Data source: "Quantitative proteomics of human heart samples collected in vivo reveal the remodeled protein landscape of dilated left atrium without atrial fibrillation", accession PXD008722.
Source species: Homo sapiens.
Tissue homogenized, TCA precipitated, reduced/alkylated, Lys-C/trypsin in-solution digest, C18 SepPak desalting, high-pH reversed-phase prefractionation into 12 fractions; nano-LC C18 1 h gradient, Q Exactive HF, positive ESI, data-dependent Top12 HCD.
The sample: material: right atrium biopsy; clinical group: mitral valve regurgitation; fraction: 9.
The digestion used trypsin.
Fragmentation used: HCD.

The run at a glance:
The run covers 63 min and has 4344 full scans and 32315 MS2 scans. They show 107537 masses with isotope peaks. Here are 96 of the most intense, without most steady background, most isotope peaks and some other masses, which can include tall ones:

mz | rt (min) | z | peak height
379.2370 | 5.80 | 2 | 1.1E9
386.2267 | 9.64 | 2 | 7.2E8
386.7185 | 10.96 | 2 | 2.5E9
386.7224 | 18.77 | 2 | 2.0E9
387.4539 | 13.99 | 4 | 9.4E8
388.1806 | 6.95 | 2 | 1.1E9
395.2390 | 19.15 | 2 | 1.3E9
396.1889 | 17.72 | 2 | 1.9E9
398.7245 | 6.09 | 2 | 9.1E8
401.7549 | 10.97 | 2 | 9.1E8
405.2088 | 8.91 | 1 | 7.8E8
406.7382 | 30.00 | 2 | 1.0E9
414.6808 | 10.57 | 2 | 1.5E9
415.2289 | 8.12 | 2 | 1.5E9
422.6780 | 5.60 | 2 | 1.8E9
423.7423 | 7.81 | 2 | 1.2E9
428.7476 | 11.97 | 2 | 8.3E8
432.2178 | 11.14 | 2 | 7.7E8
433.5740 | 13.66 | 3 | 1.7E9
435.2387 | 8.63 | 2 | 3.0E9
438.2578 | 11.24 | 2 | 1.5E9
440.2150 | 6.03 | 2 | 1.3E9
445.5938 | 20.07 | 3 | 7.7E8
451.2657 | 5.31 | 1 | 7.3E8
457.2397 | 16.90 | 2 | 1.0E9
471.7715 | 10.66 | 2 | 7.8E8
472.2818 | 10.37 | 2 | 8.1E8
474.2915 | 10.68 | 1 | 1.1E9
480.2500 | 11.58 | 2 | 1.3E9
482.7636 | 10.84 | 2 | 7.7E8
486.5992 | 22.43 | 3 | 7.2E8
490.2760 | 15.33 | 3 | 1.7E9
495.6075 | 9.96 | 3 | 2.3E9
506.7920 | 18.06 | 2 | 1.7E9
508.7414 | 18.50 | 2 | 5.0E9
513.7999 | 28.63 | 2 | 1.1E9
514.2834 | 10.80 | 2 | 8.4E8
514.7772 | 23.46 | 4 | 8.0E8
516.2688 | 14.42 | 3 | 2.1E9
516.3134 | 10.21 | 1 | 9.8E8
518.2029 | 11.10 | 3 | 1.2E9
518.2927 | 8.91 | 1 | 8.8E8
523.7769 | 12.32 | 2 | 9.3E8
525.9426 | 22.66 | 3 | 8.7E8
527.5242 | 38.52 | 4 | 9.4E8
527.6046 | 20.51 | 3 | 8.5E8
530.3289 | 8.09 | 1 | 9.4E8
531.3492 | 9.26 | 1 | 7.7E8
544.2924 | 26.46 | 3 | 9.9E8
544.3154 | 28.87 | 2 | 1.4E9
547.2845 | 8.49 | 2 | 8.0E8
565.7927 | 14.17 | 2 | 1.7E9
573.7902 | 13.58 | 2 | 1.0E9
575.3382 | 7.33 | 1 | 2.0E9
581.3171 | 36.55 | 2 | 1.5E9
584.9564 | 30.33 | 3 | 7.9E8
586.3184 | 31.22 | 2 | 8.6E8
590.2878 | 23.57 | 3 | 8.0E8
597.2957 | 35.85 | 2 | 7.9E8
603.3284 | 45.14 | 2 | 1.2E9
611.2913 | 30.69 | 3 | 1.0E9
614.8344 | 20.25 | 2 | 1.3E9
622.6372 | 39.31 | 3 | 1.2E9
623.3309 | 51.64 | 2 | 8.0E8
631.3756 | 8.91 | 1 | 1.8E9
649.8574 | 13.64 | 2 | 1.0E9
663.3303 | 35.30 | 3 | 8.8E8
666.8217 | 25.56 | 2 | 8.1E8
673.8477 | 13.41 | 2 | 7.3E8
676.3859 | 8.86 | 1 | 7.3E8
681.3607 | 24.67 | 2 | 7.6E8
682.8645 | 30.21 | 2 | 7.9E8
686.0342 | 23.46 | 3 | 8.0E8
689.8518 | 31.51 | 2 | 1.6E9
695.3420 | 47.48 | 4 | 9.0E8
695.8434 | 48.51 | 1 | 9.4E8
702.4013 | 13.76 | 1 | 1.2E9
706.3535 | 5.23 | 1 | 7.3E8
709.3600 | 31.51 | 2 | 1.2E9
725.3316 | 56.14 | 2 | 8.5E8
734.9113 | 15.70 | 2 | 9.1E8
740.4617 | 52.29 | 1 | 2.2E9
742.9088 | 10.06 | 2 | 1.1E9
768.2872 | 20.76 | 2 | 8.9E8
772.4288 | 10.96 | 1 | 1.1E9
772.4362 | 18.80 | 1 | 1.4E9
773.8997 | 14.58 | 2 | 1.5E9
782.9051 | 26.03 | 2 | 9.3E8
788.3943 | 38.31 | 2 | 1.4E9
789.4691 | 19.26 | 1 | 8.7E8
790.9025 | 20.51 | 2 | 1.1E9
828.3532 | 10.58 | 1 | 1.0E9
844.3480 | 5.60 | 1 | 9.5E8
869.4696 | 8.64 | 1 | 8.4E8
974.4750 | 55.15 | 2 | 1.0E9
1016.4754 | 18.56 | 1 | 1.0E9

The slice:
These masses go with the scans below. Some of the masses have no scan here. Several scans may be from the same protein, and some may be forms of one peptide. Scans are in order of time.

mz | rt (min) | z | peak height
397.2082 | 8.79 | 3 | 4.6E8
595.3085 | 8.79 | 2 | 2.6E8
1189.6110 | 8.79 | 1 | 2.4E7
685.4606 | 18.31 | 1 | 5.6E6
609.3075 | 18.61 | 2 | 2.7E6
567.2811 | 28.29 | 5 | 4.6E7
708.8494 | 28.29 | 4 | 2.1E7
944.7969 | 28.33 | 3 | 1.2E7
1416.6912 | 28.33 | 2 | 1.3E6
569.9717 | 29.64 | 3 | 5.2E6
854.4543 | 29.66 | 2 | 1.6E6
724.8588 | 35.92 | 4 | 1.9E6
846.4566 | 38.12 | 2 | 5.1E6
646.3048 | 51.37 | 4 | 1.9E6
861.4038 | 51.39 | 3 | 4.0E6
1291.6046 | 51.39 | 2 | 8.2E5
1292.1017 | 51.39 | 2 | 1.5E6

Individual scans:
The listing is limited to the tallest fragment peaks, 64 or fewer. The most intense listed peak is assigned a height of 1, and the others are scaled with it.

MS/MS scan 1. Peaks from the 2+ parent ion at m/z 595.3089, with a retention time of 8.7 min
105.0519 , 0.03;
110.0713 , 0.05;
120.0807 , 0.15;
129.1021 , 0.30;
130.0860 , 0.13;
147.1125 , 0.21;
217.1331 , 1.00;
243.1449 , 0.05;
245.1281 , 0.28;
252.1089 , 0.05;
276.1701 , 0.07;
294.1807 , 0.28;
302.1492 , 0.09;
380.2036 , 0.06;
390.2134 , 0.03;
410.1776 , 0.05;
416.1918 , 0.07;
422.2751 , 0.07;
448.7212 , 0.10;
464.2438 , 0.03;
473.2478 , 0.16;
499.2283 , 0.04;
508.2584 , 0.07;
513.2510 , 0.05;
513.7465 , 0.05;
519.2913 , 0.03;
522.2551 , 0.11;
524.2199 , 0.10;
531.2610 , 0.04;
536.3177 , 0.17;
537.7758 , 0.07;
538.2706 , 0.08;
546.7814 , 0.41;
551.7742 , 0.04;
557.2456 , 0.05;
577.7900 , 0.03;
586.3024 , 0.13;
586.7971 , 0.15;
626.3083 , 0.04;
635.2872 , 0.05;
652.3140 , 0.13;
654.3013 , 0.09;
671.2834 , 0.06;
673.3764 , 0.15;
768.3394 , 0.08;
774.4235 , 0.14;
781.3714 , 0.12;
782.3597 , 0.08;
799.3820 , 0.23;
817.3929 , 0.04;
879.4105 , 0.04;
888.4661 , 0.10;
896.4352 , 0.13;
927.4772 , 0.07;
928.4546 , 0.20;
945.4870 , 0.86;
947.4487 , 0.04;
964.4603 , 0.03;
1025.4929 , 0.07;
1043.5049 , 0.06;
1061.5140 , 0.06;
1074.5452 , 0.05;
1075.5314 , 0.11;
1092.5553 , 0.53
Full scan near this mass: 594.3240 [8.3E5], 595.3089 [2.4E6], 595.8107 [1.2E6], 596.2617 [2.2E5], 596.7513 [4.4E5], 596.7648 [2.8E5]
Identified fragments: y1 at 147.1125 | y2 at 294.1807 | y3 at 422.2751 | y4 at 536.3177 | y5 at 673.3764 | y6 at 774.4235 | y7 at 888.4661 | y8 at 945.4870 | y8 2+ at 473.2478 | y9 at 1092.5553 | y9 2+ at 546.7814 | b2 at 245.1281 | b3 at 302.1492 | b4 at 416.1918 | b6 at 654.3013 | b7 at 768.3394 | b8 at 896.4352 | b8 2+ at 448.7212 | b9 at 1043.5049 | b9 2+ at 522.2551 | y1-H2O at 129.1021 | y1-NH3 at 130.0860 | y2-H2O at 276.1701 | y4-NH3 at 519.2913 | y8-H2O at 927.4772 | y8-NH3 at 928.4546 | y8-H2O 2+ at 464.2438 | y9-H2O at 1074.5452 | y9-NH3 at 1075.5314 | y9-H2O 2+ at 537.7758 | y9-NH3 2+ at 538.2706 | b5-H2O at 499.2283 | b8-NH3 at 879.4105 | b9-H2O at 1025.4929 | b9-H2O 2+ at 513.2510 | b9-NH3 2+ at 513.7465 | a2 at 217.1331 | prec-H2O 2+ at 586.3024 | prec-NH3 2+ at 586.7971 | internal NK at 243.1449 | internal HN at 252.1089 | internal HNK at 380.2036 | internal NKF at 390.2134 | internal GNTH at 410.1776 | H immonium at 110.0713 | F immonium at 120.0807
Putative peptide: PFGNTHNKFK
Assignment confidence: 0.99
Other contenders: -

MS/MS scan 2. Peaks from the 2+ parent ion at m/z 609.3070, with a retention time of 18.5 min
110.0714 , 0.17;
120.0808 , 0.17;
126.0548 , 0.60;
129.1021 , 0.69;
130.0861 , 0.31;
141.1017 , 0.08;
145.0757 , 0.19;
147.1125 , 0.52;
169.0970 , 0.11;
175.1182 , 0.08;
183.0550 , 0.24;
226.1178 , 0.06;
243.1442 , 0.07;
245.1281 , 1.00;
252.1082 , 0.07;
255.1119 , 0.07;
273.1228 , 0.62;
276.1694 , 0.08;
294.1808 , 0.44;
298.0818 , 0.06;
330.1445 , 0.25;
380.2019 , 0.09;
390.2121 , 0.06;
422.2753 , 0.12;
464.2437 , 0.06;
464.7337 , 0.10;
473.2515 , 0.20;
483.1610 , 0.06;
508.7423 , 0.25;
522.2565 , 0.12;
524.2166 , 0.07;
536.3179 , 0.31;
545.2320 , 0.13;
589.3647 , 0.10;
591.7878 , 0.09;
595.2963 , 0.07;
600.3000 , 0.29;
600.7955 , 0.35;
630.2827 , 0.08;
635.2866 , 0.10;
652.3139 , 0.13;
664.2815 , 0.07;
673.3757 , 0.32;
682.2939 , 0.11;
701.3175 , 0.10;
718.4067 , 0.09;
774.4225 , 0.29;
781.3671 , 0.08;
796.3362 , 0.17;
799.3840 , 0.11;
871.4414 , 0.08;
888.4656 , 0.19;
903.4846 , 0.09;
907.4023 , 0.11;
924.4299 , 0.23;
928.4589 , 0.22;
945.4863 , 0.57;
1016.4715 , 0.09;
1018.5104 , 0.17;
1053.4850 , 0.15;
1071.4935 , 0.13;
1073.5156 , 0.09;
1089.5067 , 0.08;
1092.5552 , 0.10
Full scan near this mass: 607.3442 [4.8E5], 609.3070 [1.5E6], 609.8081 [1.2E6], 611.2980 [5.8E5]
Compared with scan 1, the neutral mass is about 28.00 Da heavier. Recurring here: that scan's y3, y4, y5, y6, y7, y8, y8 2+ and y9. Moved by the same mass: that scan's b2 to 273.1228, b3 to 330.1445, b6 to 682.2939, b7 to 796.3362, b8 to 924.4299.
Identified fragments: y1 at 147.1125 | y2 at 294.1808 | y3 at 422.2753 | y4 at 536.3179 | y5 at 673.3757 | y6 at 774.4225 | y7 at 888.4656 | y8 at 945.4863 | y8 2+ at 473.2515 | y9 at 1092.5552 | b1 at 126.0548 | b2 at 273.1228 | b3 at 330.1445 | b5 at 545.2320 | b6 at 682.2939 | b7 at 796.3362 | b8 at 924.4299 | b9 at 1071.4935 | y1-H2O at 129.1021 | y1-NH3 at 130.0861 | y2-H2O at 276.1694 | y7-NH3 at 871.4414 | y8-NH3 at 928.4589 | y8-H2O 2+ at 464.2437 | y8-NH3 2+ at 464.7337 | b2-H2O at 255.1119 | b6-H2O at 664.2815 | b8-NH3 at 907.4023 | b9-H2O at 1053.4850 | a2 at 245.1281 | prec-H2O 2+ at 600.3000 | prec-NH3 2+ at 600.7955 | internal NK at 243.1442 | internal HN at 252.1082 | internal HNK at 380.2019 | internal NKF at 390.2121 | H immonium at 110.0714 | F immonium at 120.0808
Putative peptide: [Formyl]-PFGNTHNKFK
Assignment confidence: 0.85
Other contenders: something else (prob. 0.15)

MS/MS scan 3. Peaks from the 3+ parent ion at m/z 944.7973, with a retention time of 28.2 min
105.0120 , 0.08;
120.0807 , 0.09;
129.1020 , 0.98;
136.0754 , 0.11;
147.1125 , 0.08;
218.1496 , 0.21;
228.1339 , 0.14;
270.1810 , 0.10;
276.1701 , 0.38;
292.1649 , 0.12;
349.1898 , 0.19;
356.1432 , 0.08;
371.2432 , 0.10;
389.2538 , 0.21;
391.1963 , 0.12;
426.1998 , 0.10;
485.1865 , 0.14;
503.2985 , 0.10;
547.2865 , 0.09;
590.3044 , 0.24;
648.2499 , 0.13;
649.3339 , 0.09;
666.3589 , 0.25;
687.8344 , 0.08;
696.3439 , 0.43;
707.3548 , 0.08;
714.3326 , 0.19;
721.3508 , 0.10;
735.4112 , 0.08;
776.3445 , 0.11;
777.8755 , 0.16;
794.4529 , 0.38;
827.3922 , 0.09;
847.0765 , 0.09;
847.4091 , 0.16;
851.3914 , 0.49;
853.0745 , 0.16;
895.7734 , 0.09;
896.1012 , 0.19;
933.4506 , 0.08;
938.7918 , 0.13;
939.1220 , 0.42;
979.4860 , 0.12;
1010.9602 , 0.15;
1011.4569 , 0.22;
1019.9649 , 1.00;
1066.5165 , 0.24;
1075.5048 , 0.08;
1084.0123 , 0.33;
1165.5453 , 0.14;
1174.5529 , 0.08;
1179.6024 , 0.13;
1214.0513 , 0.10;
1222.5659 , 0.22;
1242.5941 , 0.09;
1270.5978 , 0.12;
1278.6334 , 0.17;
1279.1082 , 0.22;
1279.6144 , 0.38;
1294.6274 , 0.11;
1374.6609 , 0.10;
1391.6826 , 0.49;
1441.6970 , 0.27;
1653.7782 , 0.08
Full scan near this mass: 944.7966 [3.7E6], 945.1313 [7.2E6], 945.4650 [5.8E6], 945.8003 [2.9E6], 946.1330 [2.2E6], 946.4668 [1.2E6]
Identified fragments: y1 at 147.1125 | y2 at 218.1496 | y3 at 349.1898 | y6 at 714.3326 | y7 at 851.3914 | y7 2+ at 426.1998 | y8 at 979.4860 | y9 at 1066.5165 | y10 at 1179.6024 | y10 2+ at 590.3044 | y11 at 1294.6274 | y12 at 1391.6826 | y12 2+ at 696.3439 | y13 2+ at 777.8755 | y17 2+ at 1019.9649 | y18 2+ at 1084.0123 | y19 2+ at 1165.5453 | y20 2+ at 1222.5659 | y21 2+ at 1279.1082 | y21 3+ at 853.0745 | y22 3+ at 895.7734 | b2 at 276.1701 | b3 at 389.2538 | b4 at 503.2985 | b5 at 666.3589 | b6 at 794.4529 | b10 at 1278.6334 | b11 at 1441.6970 | b11 2+ at 721.3508 | b13 at 1653.7782 | b13 2+ at 827.3922 | b20 2+ at 1242.5941 | y1-H2O at 129.1020 | y12-NH3 at 1374.6609 | y12-NH3 2+ at 687.8344 | y17-H2O 2+ at 1010.9602 | y17-NH3 2+ at 1011.4569 | y18-NH3 2+ at 1075.5048 | y20-NH3 2+ at 1214.0513 | y21-NH3 2+ at 1270.5978 | b3-H2O at 371.2432 | b5-NH3 at 649.3339 | prec-H2O 3+ at 938.7918 | prec-NH3 3+ at 939.1220 | internal LN at 228.1339 | internal YK at 292.1649 | internal PEE at 356.1432 | internal LNY at 391.1963 | internal PEEE at 485.1865 | internal PEEEY at 648.2499 | F immonium at 120.0807 | Y immonium at 136.0754 | y22 3+ iso1 at 896.1012 | y21 2+ iso1 at 1279.6144
Putative peptide: FKLNYKPEEEYPDLSKHNNHMAK
Assignment confidence: 0.99
Other contenders: -

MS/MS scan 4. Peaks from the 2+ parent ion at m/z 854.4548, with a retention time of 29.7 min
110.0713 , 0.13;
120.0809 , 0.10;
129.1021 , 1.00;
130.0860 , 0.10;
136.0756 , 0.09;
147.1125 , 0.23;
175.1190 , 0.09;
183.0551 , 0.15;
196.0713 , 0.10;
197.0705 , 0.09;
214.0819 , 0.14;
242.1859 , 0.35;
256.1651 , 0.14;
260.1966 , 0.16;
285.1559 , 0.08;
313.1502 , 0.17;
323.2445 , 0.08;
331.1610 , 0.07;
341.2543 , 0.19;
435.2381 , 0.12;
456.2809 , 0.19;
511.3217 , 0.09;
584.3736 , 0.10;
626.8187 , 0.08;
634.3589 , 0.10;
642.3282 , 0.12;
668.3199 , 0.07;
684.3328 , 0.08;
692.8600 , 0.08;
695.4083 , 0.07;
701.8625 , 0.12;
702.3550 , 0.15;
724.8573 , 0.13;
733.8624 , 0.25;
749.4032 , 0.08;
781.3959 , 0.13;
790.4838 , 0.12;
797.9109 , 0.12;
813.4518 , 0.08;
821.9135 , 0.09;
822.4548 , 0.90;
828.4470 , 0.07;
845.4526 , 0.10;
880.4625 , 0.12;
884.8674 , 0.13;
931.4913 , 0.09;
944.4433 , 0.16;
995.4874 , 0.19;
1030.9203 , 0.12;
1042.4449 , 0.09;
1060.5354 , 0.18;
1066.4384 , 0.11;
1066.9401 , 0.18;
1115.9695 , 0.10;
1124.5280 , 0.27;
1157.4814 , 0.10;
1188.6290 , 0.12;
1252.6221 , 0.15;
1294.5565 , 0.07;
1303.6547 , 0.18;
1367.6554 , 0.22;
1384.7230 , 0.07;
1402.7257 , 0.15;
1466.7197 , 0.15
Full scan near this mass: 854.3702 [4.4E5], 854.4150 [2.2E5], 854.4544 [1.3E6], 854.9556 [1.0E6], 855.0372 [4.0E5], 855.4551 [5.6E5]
Identified fragments: y1 at 147.1125 | y2 at 260.1966 | y5 at 634.3589 | y6 at 781.3959 | y7 at 880.4625 | y8 at 995.4874 | y9 at 1124.5280 | y10 at 1252.6221 | y10 2+ at 626.8187 | y11 at 1367.6554 | y11 2+ at 684.3328 | y12 at 1466.7197 | y12 2+ at 733.8624 | y13 2+ at 797.9109 | b2 at 242.1859 | b3 at 341.2543 | b4 at 456.2809 | b5 at 584.3736 | b7 at 828.4470 | b11 2+ at 668.3199 | b12 2+ at 724.8573 | y1-H2O at 129.1021 | y1-NH3 at 130.0860 | y8-CH4SO at 931.4913 | y9-CH4SO at 1060.5354 | y10-CH4SO at 1188.6290 | y11-CH4SO at 1303.6547 | y12-CH4SO at 1402.7257 | y12-CH4SO 2+ at 701.8625 | b3-H2O at 323.2445 | b6-H2O at 695.4083 | prec-CH4SO 2+ at 822.4548 | prec-H2O 2+ at 845.4526
Putative peptide: LKVDKEDVM[Oxidation]TC[Carbamidomethyl]LIK
Assignment confidence: 0.99
Other contenders: -

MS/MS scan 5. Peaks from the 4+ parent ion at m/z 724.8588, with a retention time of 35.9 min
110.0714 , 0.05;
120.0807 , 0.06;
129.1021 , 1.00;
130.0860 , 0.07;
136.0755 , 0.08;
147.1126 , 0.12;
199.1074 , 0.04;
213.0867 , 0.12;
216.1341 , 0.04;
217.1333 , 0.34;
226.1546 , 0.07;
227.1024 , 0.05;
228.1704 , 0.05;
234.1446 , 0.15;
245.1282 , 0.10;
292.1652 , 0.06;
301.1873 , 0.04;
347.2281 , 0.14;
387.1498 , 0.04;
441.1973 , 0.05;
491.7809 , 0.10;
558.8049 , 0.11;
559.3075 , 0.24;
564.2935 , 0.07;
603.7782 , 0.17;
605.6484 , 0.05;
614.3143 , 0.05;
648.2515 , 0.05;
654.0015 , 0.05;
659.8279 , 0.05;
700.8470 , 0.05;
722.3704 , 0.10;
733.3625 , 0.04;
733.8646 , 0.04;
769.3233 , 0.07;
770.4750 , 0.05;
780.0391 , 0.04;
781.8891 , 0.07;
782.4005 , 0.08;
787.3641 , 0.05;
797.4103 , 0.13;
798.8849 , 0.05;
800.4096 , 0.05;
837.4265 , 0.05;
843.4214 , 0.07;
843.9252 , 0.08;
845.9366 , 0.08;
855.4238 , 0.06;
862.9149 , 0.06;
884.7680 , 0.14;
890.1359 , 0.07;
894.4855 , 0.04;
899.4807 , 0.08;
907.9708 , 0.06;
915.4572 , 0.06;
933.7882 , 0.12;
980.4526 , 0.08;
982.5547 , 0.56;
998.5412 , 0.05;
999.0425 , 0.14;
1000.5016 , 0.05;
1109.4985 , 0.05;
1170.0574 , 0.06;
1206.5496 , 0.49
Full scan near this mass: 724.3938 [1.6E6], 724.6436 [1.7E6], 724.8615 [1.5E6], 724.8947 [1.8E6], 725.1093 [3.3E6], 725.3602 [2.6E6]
Identified fragments: y1 at 147.1126 | y2 at 234.1446 | y3 at 347.2281 | y5 at 559.3075 | y6 at 722.3704 | y8 at 980.4526 | y9 at 1109.4985 | y10 at 1206.5496 | y10 2+ at 603.7782 | y14 2+ at 862.9149 | y16 2+ at 1000.5016 | y22 3+ at 884.7680 | y23 3+ at 933.7882 | b2 at 245.1282 | b7 at 769.3233 | b13 2+ at 781.8891 | b14 2+ at 845.9366 | b14 3+ at 564.2935 | b19 3+ at 780.0391 | y1-H2O at 129.1021 | y1-NH3 at 130.0860 | y2-H2O at 216.1341 | b14-NH3 2+ at 837.4265 | a2 at 217.1333 | internal PE-CO at 199.1074 | internal PD at 213.0867 | internal KP at 226.1546 | internal PE at 227.1024 | internal YK at 292.1652 | internal PEEEY at 648.2515 | H immonium at 110.0714 | F immonium at 120.0807 | Y immonium at 136.0755
Putative peptide: PFGNTHN[Deamidated]KFKLNYKPEEEYPDLSK
Assignment confidence: 0.50
Other contenders: PFGN[Deamidated]THNKFKLNYKPEEEYPDLSK (prob. 0.45)

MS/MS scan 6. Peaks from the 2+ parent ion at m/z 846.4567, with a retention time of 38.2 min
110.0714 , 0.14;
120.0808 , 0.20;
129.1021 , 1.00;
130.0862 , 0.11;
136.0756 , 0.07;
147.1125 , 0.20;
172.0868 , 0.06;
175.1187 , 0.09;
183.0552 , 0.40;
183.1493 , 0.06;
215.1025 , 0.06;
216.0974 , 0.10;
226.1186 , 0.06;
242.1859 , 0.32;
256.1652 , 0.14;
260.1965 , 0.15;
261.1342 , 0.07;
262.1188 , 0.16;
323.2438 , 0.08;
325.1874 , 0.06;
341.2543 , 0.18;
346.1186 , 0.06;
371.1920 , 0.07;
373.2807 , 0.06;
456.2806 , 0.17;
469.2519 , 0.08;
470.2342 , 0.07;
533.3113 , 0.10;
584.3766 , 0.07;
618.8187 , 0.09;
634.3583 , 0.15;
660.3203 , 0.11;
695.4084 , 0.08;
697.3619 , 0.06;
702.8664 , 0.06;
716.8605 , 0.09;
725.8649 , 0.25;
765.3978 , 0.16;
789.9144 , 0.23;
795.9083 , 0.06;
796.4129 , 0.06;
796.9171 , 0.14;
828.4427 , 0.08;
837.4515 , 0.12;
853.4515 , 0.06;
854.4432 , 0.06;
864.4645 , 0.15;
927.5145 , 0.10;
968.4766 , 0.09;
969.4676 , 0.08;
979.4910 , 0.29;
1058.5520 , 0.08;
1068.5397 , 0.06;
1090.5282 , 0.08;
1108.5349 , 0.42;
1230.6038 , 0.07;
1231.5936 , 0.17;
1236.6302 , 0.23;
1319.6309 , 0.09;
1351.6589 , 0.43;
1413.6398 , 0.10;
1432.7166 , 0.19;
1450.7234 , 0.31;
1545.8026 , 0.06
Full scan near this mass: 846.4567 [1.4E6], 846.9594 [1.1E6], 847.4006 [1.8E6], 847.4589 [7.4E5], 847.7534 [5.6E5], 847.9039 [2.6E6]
Compared with scan 4, this peptide measures about 16.00 Da lighter. Shared peaks include that scan's b2, b3, b4, b5, b7, y1, y2 and y5. Shifted by that mass, divided by the ion's charge: scan 4's b11 2+ to 660.3203, b12 2+ to 716.8605, y6 to 765.3978, y7 to 864.4645, y8 to 979.4910.
Identified fragments: y1 at 147.1125 | y2 at 260.1965 | y3 at 373.2807 | y4 at 533.3113 | y5 at 634.3583 | y6 at 765.3978 | y7 at 864.4645 | y8 at 979.4910 | y9 at 1108.5349 | y10 at 1236.6302 | y10 2+ at 618.8187 | y11 at 1351.6589 | y12 at 1450.7234 | y12 2+ at 725.8649 | y13 2+ at 789.9144 | b2 at 242.1859 | b3 at 341.2543 | b4 at 456.2806 | b5 at 584.3766 | b7 at 828.4427 | b8 at 927.5145 | b9 at 1058.5520 | b11 at 1319.6309 | b11 2+ at 660.3203 | b12 at 1432.7166 | b12 2+ at 716.8605 | b13 at 1545.8026 | y1-H2O at 129.1021 | y1-NH3 at 130.0862 | y9-H2O at 1090.5282 | b3-H2O at 323.2438 | b6-H2O at 695.4084 | prec-H2O 2+ at 837.4515 | internal VD at 215.1025
Putative peptide: LKVDKEDVMTC[Carbamidomethyl]LIK
Assignment confidence: 0.99
Other contenders: -

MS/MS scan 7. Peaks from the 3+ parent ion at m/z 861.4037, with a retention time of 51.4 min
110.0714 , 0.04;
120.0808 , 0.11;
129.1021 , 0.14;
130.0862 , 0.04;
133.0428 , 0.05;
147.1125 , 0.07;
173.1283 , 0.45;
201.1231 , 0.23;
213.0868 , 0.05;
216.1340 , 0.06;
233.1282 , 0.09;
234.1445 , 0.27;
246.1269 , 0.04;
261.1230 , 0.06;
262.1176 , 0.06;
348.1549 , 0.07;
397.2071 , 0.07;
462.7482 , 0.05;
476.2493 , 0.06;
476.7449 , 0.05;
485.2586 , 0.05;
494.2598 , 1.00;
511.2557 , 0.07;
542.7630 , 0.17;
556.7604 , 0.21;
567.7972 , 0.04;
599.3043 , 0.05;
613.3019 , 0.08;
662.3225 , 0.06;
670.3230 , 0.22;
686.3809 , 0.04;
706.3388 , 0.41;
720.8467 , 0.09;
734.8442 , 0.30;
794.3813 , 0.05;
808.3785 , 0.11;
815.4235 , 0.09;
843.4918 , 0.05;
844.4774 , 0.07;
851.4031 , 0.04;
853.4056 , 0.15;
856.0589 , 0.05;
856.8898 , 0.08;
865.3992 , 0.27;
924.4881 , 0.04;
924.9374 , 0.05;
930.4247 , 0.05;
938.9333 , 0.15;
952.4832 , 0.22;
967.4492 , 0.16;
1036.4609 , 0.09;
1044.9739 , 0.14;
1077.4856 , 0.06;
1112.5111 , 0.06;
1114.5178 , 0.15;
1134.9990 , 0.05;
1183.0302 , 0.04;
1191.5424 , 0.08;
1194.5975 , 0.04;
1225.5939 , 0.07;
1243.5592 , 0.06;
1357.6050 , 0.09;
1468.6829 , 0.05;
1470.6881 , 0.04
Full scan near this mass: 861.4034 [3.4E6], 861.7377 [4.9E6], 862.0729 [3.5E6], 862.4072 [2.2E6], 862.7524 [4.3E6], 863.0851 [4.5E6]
Identified fragments: y1 at 147.1125 | y2 at 234.1445 | y3 at 397.2071 | y4 at 494.2598 | y6 at 706.3388 | y7 at 853.4056 | y8 at 967.4492 | y9 at 1114.5178 | y10 at 1243.5592 | y11 at 1357.6050 | y12 at 1470.6881 | y17 2+ at 1077.4856 | y18 2+ at 1134.9990 | y19 2+ at 1191.5424 | b2 at 201.1231 | b6 at 686.3809 | b7 at 815.4235 | b8 at 952.4832 | b8 2+ at 476.7449 | b9 at 1112.5111 | b9 2+ at 556.7604 | b10 at 1225.5939 | b10 2+ at 613.3019 | b11 2+ at 670.3230 | b12 at 1468.6829 | b12 2+ at 734.8442 | b13 2+ at 808.3785 | b14 2+ at 865.3992 | b15 2+ at 938.9333 | b17 2+ at 1044.9739 | y1-H2O at 129.1021 | y1-NH3 at 130.0862 | y2-H2O at 216.1340 | y4-H2O at 476.2493 | y19-NH3 2+ at 1183.0302 | b14-NH3 2+ at 856.8898 | b15-NH3 2+ at 930.4247 | b17-NH3 2+ at 1036.4609 | a2 at 173.1283 | a8 at 924.4881 | internal PD at 213.0868 | internal PY-CO at 233.1282 | internal PY at 261.1230 | internal FN at 262.1176 | internal PYS at 348.1549 | H immonium at 110.0714 | F immonium at 120.0808 | C(cam) immonium at 133.0428
Putative peptide: SLLDTREHC[Carbamidomethyl]LNEFNFPDPYSK
Assignment confidence: 0.99
Other contenders: -

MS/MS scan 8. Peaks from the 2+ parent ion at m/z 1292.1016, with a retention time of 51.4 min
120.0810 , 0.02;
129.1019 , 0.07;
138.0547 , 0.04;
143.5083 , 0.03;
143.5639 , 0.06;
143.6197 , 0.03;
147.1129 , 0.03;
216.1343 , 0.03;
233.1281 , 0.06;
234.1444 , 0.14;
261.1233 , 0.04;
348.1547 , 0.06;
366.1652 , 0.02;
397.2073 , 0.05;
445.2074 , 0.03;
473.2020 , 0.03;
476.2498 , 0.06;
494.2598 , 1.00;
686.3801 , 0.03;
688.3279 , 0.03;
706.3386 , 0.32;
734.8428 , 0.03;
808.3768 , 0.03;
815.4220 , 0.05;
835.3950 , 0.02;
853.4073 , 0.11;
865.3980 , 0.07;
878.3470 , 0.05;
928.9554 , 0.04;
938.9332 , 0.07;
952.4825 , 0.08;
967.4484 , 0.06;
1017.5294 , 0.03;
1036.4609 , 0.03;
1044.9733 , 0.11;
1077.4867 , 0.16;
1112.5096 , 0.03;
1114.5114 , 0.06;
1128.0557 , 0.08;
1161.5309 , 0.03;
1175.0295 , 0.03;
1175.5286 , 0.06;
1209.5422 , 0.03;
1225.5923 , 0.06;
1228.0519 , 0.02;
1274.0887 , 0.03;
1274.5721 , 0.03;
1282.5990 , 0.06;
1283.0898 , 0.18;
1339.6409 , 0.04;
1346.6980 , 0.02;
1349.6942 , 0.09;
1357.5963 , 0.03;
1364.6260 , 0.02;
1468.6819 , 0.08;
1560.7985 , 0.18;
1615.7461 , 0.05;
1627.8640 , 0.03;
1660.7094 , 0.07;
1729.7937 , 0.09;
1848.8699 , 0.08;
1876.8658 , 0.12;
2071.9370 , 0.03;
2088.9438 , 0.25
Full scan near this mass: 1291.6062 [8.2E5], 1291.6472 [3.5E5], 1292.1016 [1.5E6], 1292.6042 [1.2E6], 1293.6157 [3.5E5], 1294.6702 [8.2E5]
Identified fragments: y1 at 147.1129 | y2 at 234.1444 | y3 at 397.2073 | y4 at 494.2598 | y6 at 706.3386 | y7 at 853.4073 | y8 at 967.4484 | y9 at 1114.5114 | y11 at 1357.5963 | y17 2+ at 1077.4867 | b6 at 686.3801 | b7 at 815.4220 | b8 at 952.4825 | b9 at 1112.5096 | b10 at 1225.5923 | b11 at 1339.6409 | b12 at 1468.6819 | b12 2+ at 734.8428 | b13 at 1615.7461 | b13 2+ at 808.3768 | b14 at 1729.7937 | b14 2+ at 865.3980 | b15 at 1876.8658 | b15 2+ at 938.9332 | b17 at 2088.9438 | b17 2+ at 1044.9733 | b19 2+ at 1175.0295 | y1-H2O at 129.1019 | y2-H2O at 216.1343 | y4-H2O at 476.2498 | y6-H2O at 688.3279 | y7-H2O at 835.3950 | b17-NH3 2+ at 1036.4609 | b20-H2O 2+ at 1209.5422 | a15 at 1848.8699 | prec-H2O 2+ at 1282.5990 | prec-NH3 2+ at 1283.0898 | internal PY-CO at 233.1281 | internal PY at 261.1233 | internal PYS at 348.1547 | internal PDPY at 473.2020 | F immonium at 120.0810 | b19 2+ iso1 at 1175.5286
Putative peptide: SLLDTREHC[Carbamidomethyl]LNEFNFPDPYSK selected as M+1
Assignment confidence: 0.99
Other contenders: -

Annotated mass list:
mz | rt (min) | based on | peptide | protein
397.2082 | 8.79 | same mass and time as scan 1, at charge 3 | PFGNTHNKFK | CKM
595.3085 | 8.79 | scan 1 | PFGNTHNKFK | CKM
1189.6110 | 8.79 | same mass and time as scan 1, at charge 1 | PFGNTHNKFK | CKM
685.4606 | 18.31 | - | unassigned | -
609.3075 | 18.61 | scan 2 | [Formyl]-PFGNTHNKFK | CKM
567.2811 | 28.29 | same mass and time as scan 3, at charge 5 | FKLNYKPEEEYPDLSKHNNHMAK | CKM
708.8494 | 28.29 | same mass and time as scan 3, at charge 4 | FKLNYKPEEEYPDLSKHNNHMAK | CKM
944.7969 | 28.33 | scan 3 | FKLNYKPEEEYPDLSKHNNHMAK | CKM
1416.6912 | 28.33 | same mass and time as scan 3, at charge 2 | FKLNYKPEEEYPDLSKHNNHMAK | CKM
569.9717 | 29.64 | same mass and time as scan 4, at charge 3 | LKVDKEDVM[Oxidation]TC[Carbamidomethyl]LIK | PANK4
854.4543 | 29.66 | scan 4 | LKVDKEDVM[Oxidation]TC[Carbamidomethyl]LIK | PANK4
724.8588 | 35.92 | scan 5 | PFGNTHN[Deamidated]KFKLNYKPEEEYPDLSK (site uncertain) | CKM
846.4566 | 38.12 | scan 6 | LKVDKEDVMTC[Carbamidomethyl]LIK | PANK4
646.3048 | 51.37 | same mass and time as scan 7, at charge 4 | SLLDTREHC[Carbamidomethyl]LNEFNFPDPYSK | PANK4
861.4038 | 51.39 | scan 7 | SLLDTREHC[Carbamidomethyl]LNEFNFPDPYSK | PANK4
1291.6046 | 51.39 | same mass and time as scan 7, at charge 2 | SLLDTREHC[Carbamidomethyl]LNEFNFPDPYSK | PANK4
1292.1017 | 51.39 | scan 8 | SLLDTREHC[Carbamidomethyl]LNEFNFPDPYSK selected as M+1 | PANK4

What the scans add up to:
- Scans 1, 2, 3 and 5: 3 peptides of Creatine kinase M-type (CKM, P06732). These scans cover residues 2-32 of its 381 residues.
- Scans 4, 6, 7 and 8: 2 peptides of 4'-phosphopantetheine phosphatase (PANK4, Q9NVE7). These scans cover residues 140-153 and 505-525 of its 773 residues.